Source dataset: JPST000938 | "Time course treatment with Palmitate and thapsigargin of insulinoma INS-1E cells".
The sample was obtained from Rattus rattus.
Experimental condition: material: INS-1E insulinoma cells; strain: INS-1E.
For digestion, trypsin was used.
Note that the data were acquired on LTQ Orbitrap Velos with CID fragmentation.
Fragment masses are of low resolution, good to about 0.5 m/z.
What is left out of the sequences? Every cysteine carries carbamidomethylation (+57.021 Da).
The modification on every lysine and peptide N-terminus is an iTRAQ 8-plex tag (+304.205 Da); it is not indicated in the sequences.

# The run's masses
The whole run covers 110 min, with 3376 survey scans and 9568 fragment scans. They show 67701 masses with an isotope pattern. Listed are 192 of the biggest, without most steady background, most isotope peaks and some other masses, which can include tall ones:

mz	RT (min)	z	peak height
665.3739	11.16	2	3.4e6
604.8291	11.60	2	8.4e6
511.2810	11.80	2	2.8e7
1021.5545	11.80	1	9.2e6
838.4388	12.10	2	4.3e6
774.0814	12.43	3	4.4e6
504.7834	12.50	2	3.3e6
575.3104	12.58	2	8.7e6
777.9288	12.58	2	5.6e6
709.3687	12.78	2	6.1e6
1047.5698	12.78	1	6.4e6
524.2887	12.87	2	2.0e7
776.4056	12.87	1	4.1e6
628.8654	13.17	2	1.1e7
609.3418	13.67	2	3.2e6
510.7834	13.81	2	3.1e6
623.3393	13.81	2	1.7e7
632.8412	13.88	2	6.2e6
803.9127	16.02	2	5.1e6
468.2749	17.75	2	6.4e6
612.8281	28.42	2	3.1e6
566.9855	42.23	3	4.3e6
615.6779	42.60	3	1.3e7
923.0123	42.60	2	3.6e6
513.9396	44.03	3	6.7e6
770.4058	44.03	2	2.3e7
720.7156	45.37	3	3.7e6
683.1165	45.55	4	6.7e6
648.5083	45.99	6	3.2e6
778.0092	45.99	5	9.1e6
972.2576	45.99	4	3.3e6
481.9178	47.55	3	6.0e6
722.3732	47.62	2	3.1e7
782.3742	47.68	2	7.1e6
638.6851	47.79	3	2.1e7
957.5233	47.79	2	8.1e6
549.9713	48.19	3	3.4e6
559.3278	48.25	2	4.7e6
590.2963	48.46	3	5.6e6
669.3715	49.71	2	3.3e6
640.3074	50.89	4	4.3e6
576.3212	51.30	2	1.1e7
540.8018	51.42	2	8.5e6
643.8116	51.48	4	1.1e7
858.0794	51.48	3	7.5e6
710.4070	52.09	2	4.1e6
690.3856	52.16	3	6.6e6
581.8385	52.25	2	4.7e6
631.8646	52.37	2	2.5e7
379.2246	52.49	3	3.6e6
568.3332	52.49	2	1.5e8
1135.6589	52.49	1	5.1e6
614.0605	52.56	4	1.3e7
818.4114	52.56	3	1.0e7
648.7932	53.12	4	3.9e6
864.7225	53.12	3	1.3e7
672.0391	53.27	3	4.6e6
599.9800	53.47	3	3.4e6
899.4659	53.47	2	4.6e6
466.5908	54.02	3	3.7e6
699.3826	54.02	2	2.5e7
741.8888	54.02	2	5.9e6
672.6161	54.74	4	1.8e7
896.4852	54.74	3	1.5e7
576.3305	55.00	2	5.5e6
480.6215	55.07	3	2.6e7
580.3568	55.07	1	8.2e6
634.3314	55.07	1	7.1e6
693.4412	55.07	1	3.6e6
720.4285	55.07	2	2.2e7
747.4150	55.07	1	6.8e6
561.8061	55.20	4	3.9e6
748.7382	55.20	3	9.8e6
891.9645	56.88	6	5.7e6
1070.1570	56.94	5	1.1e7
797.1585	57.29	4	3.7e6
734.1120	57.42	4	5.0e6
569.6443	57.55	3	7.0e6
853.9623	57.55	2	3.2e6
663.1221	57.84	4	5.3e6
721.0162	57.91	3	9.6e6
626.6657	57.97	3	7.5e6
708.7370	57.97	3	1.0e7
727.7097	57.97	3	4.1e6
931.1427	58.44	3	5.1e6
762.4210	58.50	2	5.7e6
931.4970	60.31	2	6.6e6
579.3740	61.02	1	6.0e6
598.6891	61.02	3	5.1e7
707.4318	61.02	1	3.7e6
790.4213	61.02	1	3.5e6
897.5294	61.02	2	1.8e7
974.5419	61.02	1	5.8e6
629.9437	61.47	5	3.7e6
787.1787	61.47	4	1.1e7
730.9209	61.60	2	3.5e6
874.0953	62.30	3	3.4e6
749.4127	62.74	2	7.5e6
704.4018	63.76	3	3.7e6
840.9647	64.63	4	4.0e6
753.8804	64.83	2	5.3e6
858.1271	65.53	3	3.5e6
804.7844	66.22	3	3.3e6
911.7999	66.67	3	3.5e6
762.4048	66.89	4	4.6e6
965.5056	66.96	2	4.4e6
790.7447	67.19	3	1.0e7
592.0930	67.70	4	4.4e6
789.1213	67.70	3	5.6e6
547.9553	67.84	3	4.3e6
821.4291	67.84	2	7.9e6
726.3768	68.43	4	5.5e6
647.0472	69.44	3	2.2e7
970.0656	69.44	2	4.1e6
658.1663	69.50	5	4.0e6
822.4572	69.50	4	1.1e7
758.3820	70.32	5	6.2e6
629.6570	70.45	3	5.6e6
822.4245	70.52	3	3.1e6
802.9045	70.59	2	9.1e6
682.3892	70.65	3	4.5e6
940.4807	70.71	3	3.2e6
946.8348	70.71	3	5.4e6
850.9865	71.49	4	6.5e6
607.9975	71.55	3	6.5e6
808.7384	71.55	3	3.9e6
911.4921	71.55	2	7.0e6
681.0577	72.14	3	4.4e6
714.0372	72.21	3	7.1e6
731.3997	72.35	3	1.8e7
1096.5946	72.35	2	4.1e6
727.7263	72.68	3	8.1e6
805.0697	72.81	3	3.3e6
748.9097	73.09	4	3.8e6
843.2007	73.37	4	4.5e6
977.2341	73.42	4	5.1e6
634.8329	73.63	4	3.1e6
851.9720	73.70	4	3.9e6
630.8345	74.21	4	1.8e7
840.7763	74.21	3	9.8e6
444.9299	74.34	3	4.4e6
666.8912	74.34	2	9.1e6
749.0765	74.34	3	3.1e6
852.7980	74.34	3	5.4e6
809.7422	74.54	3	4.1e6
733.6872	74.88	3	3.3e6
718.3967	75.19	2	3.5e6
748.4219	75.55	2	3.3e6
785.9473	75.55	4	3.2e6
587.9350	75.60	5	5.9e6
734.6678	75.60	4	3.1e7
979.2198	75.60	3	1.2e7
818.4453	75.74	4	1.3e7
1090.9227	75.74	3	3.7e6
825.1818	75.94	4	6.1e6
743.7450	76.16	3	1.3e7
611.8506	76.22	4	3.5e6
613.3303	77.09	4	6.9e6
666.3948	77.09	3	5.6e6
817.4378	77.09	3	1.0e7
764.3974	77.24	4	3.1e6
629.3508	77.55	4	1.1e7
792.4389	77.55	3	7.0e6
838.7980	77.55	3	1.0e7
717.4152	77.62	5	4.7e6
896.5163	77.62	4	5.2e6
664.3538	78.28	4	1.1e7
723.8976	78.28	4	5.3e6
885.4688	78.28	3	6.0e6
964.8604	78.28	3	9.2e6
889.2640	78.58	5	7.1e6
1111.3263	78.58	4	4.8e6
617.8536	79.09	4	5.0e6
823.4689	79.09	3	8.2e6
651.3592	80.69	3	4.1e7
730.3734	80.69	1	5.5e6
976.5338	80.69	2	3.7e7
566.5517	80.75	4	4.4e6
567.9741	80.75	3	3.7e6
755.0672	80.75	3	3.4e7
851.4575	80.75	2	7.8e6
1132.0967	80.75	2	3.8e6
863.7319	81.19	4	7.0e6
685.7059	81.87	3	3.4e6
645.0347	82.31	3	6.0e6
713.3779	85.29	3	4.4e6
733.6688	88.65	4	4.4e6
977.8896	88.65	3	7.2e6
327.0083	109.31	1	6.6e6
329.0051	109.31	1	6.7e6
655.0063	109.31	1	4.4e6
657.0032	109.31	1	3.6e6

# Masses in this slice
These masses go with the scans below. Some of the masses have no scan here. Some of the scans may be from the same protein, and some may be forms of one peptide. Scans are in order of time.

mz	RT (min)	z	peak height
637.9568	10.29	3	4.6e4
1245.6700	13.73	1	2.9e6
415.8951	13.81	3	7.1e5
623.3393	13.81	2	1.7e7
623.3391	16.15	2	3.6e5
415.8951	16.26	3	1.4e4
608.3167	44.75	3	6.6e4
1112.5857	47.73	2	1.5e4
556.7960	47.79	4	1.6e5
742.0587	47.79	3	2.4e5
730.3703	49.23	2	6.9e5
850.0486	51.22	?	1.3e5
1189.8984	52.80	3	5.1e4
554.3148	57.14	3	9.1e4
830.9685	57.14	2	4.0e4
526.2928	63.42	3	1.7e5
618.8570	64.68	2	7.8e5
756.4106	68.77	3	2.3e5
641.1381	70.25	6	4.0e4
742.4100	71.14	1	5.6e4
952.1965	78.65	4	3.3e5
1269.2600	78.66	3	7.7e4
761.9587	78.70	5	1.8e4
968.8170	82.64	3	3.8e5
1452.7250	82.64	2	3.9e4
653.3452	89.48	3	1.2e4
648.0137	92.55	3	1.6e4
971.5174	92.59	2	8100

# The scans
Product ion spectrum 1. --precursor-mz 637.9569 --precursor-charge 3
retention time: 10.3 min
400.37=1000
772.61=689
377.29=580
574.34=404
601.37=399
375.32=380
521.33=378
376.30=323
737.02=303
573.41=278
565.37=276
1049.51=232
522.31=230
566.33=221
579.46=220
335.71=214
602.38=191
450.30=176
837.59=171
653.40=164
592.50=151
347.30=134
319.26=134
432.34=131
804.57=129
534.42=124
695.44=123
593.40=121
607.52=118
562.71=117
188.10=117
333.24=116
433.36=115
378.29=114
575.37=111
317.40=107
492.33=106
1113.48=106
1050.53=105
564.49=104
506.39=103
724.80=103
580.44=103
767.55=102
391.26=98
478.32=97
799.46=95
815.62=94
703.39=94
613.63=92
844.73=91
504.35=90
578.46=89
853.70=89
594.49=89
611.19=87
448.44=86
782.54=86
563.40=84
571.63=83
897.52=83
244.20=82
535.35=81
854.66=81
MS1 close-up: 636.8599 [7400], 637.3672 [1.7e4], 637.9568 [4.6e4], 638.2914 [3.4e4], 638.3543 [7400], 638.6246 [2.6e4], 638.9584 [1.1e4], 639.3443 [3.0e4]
Fragment assignments: y3 or y7²⁺ at 400.37, y10²⁺ at 573.41, y6²⁺ at 335.71, y12²⁺ at 695.44, b7 at 1113.48, b4 at 767.55, y7 at 799.46
First choice: AM(ox)DECADEGGRPQR, probability 99%

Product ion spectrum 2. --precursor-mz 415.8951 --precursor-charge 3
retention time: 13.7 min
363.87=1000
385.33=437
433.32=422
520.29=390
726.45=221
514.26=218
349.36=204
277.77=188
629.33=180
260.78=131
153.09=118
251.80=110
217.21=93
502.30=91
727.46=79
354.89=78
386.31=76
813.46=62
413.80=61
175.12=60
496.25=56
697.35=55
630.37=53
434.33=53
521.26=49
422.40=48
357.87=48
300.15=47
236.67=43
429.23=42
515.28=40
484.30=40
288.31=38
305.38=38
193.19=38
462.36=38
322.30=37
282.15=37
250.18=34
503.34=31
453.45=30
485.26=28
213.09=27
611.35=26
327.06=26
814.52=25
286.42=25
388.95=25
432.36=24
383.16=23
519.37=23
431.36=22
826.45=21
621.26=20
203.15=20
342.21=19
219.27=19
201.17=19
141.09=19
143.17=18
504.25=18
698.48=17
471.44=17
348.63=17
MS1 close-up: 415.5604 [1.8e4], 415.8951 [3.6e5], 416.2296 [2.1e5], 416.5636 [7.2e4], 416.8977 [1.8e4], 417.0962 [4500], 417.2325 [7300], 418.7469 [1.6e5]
Fragment assignments: y6²⁺ at 363.87, y3 at 385.33, b1 at 433.32, b2 at 520.29, y6 at 726.45, y4 at 514.26, y5 at 629.33, b2²⁺ at 260.78, b1²⁺ at 217.21, b2-H2O at 502.30, y6 M+1 at 727.46, y3 M+1 at 386.31, y7 at 813.46, y1 at 175.12, y5 M+1 at 630.37, b1 M+1 at 434.33, b2 M+1 at 521.26, y4 M+1 at 515.28, y2 at 288.31, y5-H2O at 611.35, y7 M+1 at 814.52
First choice: QSPDEPLR, probability 99%

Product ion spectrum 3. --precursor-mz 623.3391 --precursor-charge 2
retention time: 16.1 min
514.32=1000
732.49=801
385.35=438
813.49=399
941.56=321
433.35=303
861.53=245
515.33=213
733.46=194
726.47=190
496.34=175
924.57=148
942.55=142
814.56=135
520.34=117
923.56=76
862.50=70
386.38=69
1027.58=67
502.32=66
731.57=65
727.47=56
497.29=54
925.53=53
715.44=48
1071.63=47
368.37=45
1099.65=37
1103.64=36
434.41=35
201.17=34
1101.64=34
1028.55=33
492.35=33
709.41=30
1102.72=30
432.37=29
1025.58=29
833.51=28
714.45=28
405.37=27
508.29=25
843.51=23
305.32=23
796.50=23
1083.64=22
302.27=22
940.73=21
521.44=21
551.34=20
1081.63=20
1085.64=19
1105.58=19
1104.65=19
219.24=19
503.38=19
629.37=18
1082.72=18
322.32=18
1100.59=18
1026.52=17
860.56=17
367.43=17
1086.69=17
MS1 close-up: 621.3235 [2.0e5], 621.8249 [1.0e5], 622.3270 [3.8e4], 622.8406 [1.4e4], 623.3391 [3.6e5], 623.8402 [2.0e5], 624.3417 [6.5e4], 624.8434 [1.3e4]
Same neutral mass as scan 2, at another charge, but 2 min later. Shared peaks include that scan's b1, b2, y3, y4, y6 and y7.
Fragment assignments: y4 at 514.32, b4 at 732.49, y3 at 385.35, y7 at 813.49, b6-NH3 at 941.56, b1 at 433.35, b5 at 861.53, y4 M+1 at 515.33, b4 M+1 at 733.46, y6 at 726.47, y4-H2O at 496.34, b6-NH3 M+1 at 942.55, y7 M+1 at 814.56, b2 at 520.34, b5 M+1 at 862.50, y3 M+1 at 386.38, b2-H2O at 502.32, y6 M+1 at 727.47, b4-NH3 at 715.44, b7 at 1071.63, y3-NH3 at 368.37, b1 M+1 at 434.41, a2 at 492.35, y6-NH3 at 709.41, a5 at 833.51, b4-H2O at 714.45, a1 at 405.37, b5-H2O at 843.51, y7-NH3 at 796.50, b2 M+1 at 521.44
First choice: QSPDEPLR, probability 99%

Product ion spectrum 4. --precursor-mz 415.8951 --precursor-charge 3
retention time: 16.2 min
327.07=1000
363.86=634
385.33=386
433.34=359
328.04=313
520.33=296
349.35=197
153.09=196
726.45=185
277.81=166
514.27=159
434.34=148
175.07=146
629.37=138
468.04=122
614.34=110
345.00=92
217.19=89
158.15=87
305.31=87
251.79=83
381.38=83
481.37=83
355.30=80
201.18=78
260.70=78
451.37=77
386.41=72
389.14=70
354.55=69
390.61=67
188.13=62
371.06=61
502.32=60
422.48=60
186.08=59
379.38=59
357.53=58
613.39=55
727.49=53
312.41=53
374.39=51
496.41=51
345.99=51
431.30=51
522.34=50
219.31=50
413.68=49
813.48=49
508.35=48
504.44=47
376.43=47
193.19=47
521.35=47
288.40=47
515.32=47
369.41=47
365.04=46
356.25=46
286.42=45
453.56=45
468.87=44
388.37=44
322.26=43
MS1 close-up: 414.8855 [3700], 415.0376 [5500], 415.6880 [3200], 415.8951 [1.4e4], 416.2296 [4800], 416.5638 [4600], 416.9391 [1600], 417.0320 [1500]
The same precursor as scan 2, but 3 min later. The peaks in common include that scan's b2, y1, y3, y4, y5, y6, y6²⁺ and y7.
Fragment assignments: y6²⁺ at 363.86, y3 at 385.33, b1 at 433.34, b2 at 520.33, y6 at 726.45, y4 at 514.27, y1 at 175.07, y5 at 629.37, b1²⁺ at 217.19, y1-NH3 at 158.15, y3 M+1 at 386.41, b2-H2O at 502.32, y6 M+1 at 727.49, b5²⁺ at 431.30, y7 at 813.48, b2 M+1 at 521.35, y4 M+1 at 515.32
First choice: QSPDEPLR, probability 99%

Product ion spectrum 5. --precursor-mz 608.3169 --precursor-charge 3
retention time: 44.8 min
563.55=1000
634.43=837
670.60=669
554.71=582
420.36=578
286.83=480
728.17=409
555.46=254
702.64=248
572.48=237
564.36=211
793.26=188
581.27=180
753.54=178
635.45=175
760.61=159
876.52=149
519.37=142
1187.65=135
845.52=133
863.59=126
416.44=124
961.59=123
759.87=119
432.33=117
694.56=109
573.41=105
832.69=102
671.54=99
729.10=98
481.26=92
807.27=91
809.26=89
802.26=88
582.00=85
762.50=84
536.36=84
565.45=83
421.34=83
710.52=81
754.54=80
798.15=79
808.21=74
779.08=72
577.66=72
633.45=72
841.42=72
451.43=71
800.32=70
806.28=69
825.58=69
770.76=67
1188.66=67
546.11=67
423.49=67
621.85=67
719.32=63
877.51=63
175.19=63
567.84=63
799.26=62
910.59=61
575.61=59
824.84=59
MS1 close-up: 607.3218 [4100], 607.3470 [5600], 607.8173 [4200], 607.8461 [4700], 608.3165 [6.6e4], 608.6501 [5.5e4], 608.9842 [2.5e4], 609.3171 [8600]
Fragment assignments: b3 at 634.43, b1 at 420.36, y4²⁺ at 286.83, y11²⁺ at 702.64, y4 at 572.48, b3 M+1 at 635.45, b5 at 876.52, b2 at 519.37, y3 at 416.44, y4 M+1 at 573.41, b4 at 762.50, b1 M+1 at 421.34, b5 M+1 at 877.51, y1 at 175.19
First choice: DVDQNLM(ox)DRLQR, probability 99%

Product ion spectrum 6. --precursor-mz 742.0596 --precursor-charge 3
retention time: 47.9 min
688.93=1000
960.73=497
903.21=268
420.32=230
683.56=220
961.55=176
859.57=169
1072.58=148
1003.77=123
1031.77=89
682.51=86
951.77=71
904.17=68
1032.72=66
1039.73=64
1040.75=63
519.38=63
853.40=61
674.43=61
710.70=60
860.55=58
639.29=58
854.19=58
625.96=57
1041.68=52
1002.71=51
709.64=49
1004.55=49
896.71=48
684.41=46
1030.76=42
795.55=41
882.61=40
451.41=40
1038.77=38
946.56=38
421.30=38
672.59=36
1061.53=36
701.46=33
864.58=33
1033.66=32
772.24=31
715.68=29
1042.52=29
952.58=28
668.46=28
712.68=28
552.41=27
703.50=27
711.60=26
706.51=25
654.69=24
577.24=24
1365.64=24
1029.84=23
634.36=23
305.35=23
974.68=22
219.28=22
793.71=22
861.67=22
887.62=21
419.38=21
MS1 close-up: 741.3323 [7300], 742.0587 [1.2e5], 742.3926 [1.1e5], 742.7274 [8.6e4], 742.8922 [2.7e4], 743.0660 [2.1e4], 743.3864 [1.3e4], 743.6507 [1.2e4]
Fragment assignments: y13²⁺ at 903.21, b1 at 420.32, b9²⁺ at 683.56, y5 at 859.57, y7-NH3 at 1072.58, b3 at 682.51, b2 at 519.38, y5 M+1 at 860.55, b8²⁺ at 625.96, b4 at 795.55, b5 at 882.61, y1 at 451.41, b1 M+1 at 421.30, b5-H2O at 864.58, y2 at 552.41, y6 at 974.68, b11²⁺ at 793.71, b13²⁺ at 887.62
First choice: DVYLSPRDDGYSTK, probability 99%

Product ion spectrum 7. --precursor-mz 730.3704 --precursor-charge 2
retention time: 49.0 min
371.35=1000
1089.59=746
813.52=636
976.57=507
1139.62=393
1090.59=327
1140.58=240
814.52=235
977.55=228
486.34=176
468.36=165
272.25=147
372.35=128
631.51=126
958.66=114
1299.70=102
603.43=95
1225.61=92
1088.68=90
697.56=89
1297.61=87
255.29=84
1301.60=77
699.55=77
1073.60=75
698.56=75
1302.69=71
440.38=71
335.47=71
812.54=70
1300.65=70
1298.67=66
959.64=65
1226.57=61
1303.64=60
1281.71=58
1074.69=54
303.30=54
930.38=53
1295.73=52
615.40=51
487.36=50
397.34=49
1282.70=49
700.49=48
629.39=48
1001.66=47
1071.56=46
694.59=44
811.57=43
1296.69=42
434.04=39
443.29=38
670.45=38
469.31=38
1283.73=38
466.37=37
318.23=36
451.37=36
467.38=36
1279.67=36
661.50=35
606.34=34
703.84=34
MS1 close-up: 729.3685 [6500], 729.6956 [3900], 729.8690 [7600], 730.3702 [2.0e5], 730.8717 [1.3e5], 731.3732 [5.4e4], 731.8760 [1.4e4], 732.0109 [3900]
Fragment assignments: y3 at 371.35, b6 at 1089.59, b6 M+1 at 1090.59, y4 at 486.34, b1 at 468.36, y2 at 272.25, y3 M+1 at 372.35, b2 at 631.51, a2 at 603.43, y2-NH3 at 255.29, a1 at 440.38, y7-NH3 at 812.54, y5 at 615.40, y4 M+1 at 487.36, b6-H2O at 1071.56
First choice: YYP(ox)TEDVPR, probability 70%

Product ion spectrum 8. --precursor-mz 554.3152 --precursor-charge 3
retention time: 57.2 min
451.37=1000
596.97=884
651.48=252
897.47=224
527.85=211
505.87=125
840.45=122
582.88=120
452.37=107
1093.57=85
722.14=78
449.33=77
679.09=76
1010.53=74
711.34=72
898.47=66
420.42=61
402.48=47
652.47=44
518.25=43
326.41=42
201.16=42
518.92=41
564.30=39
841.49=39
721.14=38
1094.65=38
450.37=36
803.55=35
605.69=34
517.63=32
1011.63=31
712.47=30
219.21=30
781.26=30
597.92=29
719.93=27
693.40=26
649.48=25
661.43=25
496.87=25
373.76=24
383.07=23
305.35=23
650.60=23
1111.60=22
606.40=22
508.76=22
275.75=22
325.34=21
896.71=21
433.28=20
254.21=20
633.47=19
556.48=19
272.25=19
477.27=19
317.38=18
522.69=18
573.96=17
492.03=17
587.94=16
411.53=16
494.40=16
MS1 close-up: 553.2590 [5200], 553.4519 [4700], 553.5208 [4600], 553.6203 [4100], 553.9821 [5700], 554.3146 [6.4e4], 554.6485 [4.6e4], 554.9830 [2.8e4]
Fragment assignments: y1 at 451.37, b9-H2O²⁺ at 596.97, y3 at 651.48, b6 at 897.47, b7²⁺ at 505.87, b5 at 840.45, y1 M+1 at 452.37, b8-H2O at 1093.57, b7 at 1010.53, b4 at 711.34, b6 M+1 at 898.47, b1 at 420.42, y3 M+1 at 652.47, b3 at 564.30, b5 M+1 at 841.49, b8-H2O M+1 at 1094.65, y5-H2O at 803.55, b7 M+1 at 1011.63, b4 M+1 at 712.47, b4-H2O at 693.40, b8 at 1111.60, y2²⁺ at 275.75, b2 at 477.27
First choice: DGSFEGLTVK, probability 99%

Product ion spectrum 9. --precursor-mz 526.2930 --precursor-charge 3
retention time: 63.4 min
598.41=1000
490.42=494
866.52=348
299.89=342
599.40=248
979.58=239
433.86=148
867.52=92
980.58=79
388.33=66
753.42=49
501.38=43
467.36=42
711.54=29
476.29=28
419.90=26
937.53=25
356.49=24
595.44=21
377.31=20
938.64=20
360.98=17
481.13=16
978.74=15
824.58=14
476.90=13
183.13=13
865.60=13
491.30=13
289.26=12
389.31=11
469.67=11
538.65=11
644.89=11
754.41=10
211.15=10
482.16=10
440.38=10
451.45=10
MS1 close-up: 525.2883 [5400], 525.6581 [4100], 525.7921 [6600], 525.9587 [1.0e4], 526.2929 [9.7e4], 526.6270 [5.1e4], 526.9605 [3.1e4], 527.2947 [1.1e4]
Fragment assignments: y5 at 598.41, b6²⁺ at 490.42, b5 at 866.52, y5²⁺ at 299.89, y5 M+1 at 599.40, b6 at 979.58, b5²⁺ at 433.86, b5 M+1 at 867.52, b6 M+1 at 980.58, y3 at 388.33, b4 at 753.42, y4 at 501.38, y6 at 711.54, y6²⁺ at 356.49, b8²⁺ at 595.44, y7 at 824.58, y3 M+1 at 389.31, b4 M+1 at 754.41
First choice: GM(ox)EDLIPLVNR, probability 99%

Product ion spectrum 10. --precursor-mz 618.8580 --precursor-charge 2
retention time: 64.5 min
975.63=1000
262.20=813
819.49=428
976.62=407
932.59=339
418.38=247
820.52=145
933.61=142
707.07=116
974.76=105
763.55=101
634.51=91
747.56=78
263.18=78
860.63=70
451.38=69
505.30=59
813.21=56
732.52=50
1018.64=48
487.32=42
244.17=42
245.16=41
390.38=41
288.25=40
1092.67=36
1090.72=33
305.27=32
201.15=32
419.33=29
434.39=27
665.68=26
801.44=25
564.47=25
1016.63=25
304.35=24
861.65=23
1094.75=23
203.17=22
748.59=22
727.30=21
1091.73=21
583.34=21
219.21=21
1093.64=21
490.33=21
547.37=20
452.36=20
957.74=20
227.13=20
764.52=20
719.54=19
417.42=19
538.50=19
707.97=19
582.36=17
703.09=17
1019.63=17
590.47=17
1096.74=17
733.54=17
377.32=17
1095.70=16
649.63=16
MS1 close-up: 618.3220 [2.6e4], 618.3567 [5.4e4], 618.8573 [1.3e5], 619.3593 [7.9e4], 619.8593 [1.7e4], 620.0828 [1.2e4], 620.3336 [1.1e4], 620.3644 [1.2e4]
Fragment assignments: b6 at 975.63, y2 at 262.20, y7 at 819.49, b6 M+1 at 976.62, b1 at 418.38, y7 M+1 at 820.52, b3 at 634.51, b4 at 747.56, b5 at 860.63, b2 at 505.30, y6 at 732.52, b2-H2O at 487.32, y2-H2O at 244.17, a1 at 390.38, b1 M+1 at 419.33, y7-H2O at 801.44, b5 M+1 at 861.65, b4 M+1 at 748.59, y4 at 490.33, y6 M+1 at 733.54
First choice: ISEIIDSR, probability 98%

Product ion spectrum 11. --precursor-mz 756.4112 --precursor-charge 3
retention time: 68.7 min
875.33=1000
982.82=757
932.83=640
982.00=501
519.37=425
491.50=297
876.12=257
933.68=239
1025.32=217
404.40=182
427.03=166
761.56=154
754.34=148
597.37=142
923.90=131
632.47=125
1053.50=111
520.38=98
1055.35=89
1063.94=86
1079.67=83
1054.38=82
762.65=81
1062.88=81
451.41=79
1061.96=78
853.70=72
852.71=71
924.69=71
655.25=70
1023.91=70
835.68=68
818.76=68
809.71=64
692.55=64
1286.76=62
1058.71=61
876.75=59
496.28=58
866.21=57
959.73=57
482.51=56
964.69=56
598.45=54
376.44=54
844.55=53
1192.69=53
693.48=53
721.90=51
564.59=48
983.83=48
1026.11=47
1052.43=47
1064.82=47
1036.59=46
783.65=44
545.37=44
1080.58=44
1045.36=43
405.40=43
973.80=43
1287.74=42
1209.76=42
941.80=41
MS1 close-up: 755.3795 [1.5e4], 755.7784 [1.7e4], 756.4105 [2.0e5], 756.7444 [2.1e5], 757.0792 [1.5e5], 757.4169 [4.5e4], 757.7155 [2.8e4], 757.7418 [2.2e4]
Fragment assignments: y15²⁺ at 875.33, y16²⁺ at 932.83, b2 at 519.37, y8²⁺ at 491.50, b1 at 404.40, y7²⁺ at 427.03, b4 at 761.56, y13²⁺ at 754.34, y5 at 597.37, b3 at 632.47, b2 M+1 at 520.38, b4 M+1 at 762.65, b9 at 1286.76, b7 at 1058.71, y4 at 496.28, b6 at 959.73, y5 M+1 at 598.45, a1 at 376.44, y10-NH3 at 1192.69, b1 M+1 at 405.40, b9 M+1 at 1287.74, y10 at 1209.76
First choice: VDLEPTVIDEVRTGTYR, probability 99%

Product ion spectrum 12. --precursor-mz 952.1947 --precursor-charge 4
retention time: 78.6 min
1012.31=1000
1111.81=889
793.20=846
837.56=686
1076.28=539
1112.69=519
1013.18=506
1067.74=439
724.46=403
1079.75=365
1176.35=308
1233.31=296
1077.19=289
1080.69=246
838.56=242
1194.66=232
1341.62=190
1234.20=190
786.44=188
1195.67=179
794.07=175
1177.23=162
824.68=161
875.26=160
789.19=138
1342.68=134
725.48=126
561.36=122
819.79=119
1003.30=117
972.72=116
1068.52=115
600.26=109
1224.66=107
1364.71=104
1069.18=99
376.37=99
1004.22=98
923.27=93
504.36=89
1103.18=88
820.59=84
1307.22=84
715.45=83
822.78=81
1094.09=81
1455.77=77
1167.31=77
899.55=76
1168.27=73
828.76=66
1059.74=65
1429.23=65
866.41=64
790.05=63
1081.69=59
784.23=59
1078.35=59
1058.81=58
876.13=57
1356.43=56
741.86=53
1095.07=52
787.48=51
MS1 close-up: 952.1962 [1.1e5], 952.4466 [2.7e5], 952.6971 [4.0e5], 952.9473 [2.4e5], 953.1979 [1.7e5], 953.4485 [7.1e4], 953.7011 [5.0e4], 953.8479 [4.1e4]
Fragment assignments: y16²⁺ at 1012.31, y18²⁺ at 1111.81, b6 at 837.56, y17²⁺ at 1076.28, b5 at 724.46, b8 at 1079.75, y19²⁺ at 1176.35, y20²⁺ at 1233.31, b8 M+1 at 1080.69, b6 M+1 at 838.56, b9 at 1194.66, y6 at 786.44, b9 M+1 at 1195.67, y13²⁺ at 824.68, y14²⁺ at 875.26, y12²⁺ at 789.19, b5 M+1 at 725.48, b4 at 561.36, b15²⁺ at 972.72, y4 at 600.26, b1 at 376.37, b3 at 504.36, y5 at 715.45, y20³⁺ at 822.78, b11 at 1455.77, y19-H2O²⁺ at 1167.31, y7 at 899.55, y6 M+1 at 787.48
First choice: AGAGYILEDFNEAQCNTAYQCLLIADQHCR, probability 99%

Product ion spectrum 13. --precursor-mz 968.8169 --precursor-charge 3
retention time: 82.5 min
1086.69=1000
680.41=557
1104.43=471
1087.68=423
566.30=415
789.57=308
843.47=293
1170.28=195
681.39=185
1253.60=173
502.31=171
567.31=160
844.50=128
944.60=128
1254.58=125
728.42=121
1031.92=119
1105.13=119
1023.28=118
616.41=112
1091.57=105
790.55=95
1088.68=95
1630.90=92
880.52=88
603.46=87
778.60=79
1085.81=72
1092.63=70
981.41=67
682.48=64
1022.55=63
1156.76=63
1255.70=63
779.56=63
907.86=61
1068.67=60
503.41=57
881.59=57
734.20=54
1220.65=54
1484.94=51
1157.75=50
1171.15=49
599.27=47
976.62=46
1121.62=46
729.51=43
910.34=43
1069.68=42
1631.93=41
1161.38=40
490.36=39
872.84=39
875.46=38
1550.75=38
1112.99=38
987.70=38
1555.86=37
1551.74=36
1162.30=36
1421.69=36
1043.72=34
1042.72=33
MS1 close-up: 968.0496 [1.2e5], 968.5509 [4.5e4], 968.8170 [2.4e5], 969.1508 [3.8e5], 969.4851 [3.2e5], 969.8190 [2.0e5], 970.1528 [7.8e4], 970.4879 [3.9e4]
Fragment assignments: b8 at 1086.69, y5 at 680.41, b18-H2O²⁺ at 1104.43, b8 M+1 at 1087.68, y4 at 566.30, b5 at 789.57, y6 at 843.47, b19²⁺ at 1170.28, y5 M+1 at 681.39, y4 M+1 at 567.31, y6 M+1 at 844.50, y7 at 944.60, b17²⁺ at 1031.92, y8 at 1091.57, b5 M+1 at 790.55, b3 at 603.46, b13²⁺ at 778.60, y8 M+1 at 1092.63, b8-H2O at 1068.67, y9 at 1220.65, b12 at 1484.94, b2 at 490.36, b7 at 987.70, b13 at 1555.86
First choice: NAIGEPTVPSTLAEEFTYNPFM(ox)R, probability 99%

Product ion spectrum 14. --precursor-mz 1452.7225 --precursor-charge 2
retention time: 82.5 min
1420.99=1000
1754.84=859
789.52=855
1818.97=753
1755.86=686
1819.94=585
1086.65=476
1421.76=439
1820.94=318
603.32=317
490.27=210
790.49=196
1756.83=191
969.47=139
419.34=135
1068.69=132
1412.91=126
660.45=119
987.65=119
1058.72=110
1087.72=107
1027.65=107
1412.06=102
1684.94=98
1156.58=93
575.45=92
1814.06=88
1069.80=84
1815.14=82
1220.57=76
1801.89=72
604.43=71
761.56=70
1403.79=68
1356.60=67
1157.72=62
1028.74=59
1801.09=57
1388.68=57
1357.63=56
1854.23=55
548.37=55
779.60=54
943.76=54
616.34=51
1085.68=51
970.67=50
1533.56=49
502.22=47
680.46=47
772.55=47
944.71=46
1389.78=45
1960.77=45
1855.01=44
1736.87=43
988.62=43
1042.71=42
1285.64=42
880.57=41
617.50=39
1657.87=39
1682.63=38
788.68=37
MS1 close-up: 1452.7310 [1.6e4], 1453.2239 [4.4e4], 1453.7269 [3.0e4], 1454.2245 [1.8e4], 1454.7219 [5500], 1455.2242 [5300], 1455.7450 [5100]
Same neutral mass as scan 13, in a different charge state and at about the same time. Recurring here: that scan's b2, b3, b5, b7, b8, y5 and y9.
Fragment assignments: b5 at 789.52, y15 at 1818.97, y15 M+1 at 1819.94, b8 at 1086.65, b3 at 603.32, b2 at 490.27, b5 M+1 at 790.49, b7-H2O at 969.47, b1 at 419.34, b8-H2O at 1068.69, b4 at 660.45, b7 at 987.65, a8 or y18²⁺ at 1058.72, b8 M+1 at 1087.72, b14 at 1684.94, a3 at 575.45, b15 at 1814.06, b8-H2O M+1 at 1069.80, b15 M+1 at 1815.14, y9 at 1220.57, y15-NH3 at 1801.89, b3 M+1 at 604.43, a5 at 761.56, y11-NH3 at 1403.79, y4-H2O at 548.37, y5 at 680.46, b5-NH3 at 772.55, b7 M+1 at 988.62
First choice: NAIGEPTVPSTLAEEFTYNPFM(ox)R, probability 99%

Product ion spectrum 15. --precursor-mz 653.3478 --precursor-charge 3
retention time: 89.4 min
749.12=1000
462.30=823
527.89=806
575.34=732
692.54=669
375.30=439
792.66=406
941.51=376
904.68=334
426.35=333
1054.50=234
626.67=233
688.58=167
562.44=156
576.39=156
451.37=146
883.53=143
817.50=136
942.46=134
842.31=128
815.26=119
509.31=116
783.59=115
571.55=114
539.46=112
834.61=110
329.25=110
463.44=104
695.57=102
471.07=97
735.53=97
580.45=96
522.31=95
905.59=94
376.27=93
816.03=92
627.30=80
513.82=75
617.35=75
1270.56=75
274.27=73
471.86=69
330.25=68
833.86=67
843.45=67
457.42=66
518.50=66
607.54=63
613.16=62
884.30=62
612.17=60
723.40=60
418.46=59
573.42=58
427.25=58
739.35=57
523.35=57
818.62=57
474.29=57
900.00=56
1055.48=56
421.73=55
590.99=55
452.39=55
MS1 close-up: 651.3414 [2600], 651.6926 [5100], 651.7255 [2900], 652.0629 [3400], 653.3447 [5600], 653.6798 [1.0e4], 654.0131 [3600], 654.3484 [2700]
Fragment assignments: b10²⁺ at 749.12, y4 at 462.30, b6²⁺ at 527.89, y5 at 575.34, b9²⁺ at 692.54, y3 at 375.30, b11²⁺ at 792.66, b5 at 941.51, y8 at 904.68, b6 at 1054.50, y6 at 688.58, b7-H2O²⁺ at 562.44, y5 M+1 at 576.39, b13-H2O²⁺ at 883.53, y7 at 817.50, b5 M+1 at 942.46, b4 at 842.31, y9²⁺ at 509.31, b11-H2O²⁺ at 783.59, b7²⁺ at 571.55, y4 M+1 at 463.44, y8 M+1 at 905.59, y3 M+1 at 376.27, b8 at 1270.56, y2 at 274.27, b4 M+1 at 843.45, y7 M+1 at 818.62, b6 M+1 at 1055.48
First choice: CVDM(diox)VISELISTVR, probability 85%

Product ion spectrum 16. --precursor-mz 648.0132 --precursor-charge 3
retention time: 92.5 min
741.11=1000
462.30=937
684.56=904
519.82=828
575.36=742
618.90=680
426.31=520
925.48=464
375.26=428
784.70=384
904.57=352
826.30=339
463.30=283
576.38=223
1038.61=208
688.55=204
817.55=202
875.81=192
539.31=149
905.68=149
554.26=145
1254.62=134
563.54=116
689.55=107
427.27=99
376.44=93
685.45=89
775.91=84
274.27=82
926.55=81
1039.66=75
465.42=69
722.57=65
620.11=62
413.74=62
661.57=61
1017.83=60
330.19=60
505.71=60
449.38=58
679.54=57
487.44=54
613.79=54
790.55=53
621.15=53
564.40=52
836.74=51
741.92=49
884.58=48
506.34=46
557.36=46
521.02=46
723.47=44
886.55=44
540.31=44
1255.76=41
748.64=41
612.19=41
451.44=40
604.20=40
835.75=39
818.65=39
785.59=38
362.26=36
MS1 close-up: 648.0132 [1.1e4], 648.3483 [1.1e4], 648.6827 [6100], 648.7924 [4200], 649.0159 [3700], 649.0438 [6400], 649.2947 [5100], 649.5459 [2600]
Relative to scan 15, the neutral mass is about 16.00 Da lighter. Shared peaks include scan 15's y2, y3, y4, y5, y6, y7 and y8. Moved by the same mass, divided by the ion's charge: that scan's b5 to 925.48, b6 to 1038.61, b6²⁺ to 519.82, b7²⁺ to 563.54, b8 to 1254.62.
Fragment assignments: b10²⁺ at 741.11, y4 at 462.30, b9²⁺ at 684.56, b6²⁺ at 519.82, y5 at 575.36, b8-H2O²⁺ at 618.90, b5 at 925.48, y3 at 375.26, b11²⁺ at 784.70, y8 at 904.57, b4 or b12-H2O²⁺ at 826.30, y4 M+1 at 463.30, y5 M+1 at 576.38, b6 at 1038.61, y6 at 688.55, y7 at 817.55, y8 M+1 at 905.68, b7-H2O²⁺ at 554.26, b8 at 1254.62, b7²⁺ at 563.54, y6 M+1 at 689.55, y3 M+1 at 376.44, y2 at 274.27, b5 M+1 at 926.55, b6 M+1 at 1039.66, b1 at 465.42, b13²⁺ at 884.58, y5-H2O at 557.36, y8-H2O at 886.55, b8 M+1 at 1255.76, y7 M+1 at 818.65
First choice: CVDM(ox)VISELISTVR, probability 99%

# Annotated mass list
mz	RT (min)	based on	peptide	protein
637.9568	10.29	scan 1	AM(ox)DECADEGGRPQR	Lamc1
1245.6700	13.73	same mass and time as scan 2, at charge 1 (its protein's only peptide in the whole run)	QSPDEPLR	Tardbp (rests on one peptide)
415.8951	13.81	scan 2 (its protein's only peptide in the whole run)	QSPDEPLR	Tardbp (rests on one peptide)
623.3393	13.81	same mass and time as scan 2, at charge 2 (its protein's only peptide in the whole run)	QSPDEPLR	Tardbp (rests on one peptide)
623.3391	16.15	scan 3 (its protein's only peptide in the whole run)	QSPDEPLR	Tardbp (rests on one peptide)
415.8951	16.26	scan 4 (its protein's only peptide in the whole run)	QSPDEPLR	Tardbp (rests on one peptide)
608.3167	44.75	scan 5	DVDQNLM(ox)DRLQR	Lamc1
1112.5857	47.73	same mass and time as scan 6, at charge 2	DVYLSPRDDGYSTK	Rbmx (or a close relative)
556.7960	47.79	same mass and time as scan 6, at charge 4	DVYLSPRDDGYSTK	Rbmx (or a close relative)
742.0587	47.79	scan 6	DVYLSPRDDGYSTK	Rbmx (or a close relative)
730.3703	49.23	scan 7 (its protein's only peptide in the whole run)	YYP(ox)TEDVPR (uncertain)	Rpl6, if the peptide is right (rests on one peptide)
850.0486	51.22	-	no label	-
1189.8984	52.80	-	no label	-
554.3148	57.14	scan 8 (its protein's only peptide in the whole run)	DGSFEGLTVK	Ttc7a (rests on one peptide)
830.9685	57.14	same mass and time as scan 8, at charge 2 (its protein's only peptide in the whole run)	DGSFEGLTVK	Ttc7a (rests on one peptide)
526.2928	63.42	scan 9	GM(ox)EDLIPLVNR	Dnm1 (or a close relative)
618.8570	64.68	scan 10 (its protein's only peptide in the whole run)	ISEIIDSR	Pik3r1 (rests on one peptide)
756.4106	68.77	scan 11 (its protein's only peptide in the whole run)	VDLEPTVIDEVRTGTYR	Tuba1a (or a close relative) (rests on one peptide)
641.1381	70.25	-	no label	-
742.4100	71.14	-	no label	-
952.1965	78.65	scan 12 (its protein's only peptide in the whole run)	AGAGYILEDFNEAQCNTAYQCLLIADQHCR	Tp53bp1 (rests on one peptide)
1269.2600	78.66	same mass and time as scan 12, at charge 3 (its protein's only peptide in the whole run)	AGAGYILEDFNEAQCNTAYQCLLIADQHCR	Tp53bp1 (rests on one peptide)
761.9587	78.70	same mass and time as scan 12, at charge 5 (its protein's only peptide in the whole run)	AGAGYILEDFNEAQCNTAYQCLLIADQHCR	Tp53bp1 (rests on one peptide)
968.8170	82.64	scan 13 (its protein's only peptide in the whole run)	NAIGEPTVPSTLAEEFTYNPFM(ox)R	Hagh (rests on one peptide)
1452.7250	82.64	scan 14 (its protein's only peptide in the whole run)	NAIGEPTVPSTLAEEFTYNPFM(ox)R	Hagh (rests on one peptide)
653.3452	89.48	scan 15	CVDM(diox)VISELISTVR	Dnm1
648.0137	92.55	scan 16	CVDM(ox)VISELISTVR	Dnm1
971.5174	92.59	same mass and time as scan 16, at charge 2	CVDM(ox)VISELISTVR	Dnm1

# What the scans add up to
- Scans 1 and 5: 2 peptides of Laminin subunit gamma-1 (Lamc1, F1MAA7, Rattus norvegicus). These scans cover residues 34-47 and 1092-1103 of its 1607 residues.
- Scans 9, 15 and 16: 2 peptides of Isoform 5 of Dynamin-1 (Dnm1, P21575-5, Rattus norvegicus). These scans cover residues 5-15 and 427-440 of its 864 residues. 1 of the peptides could also come from a close relative.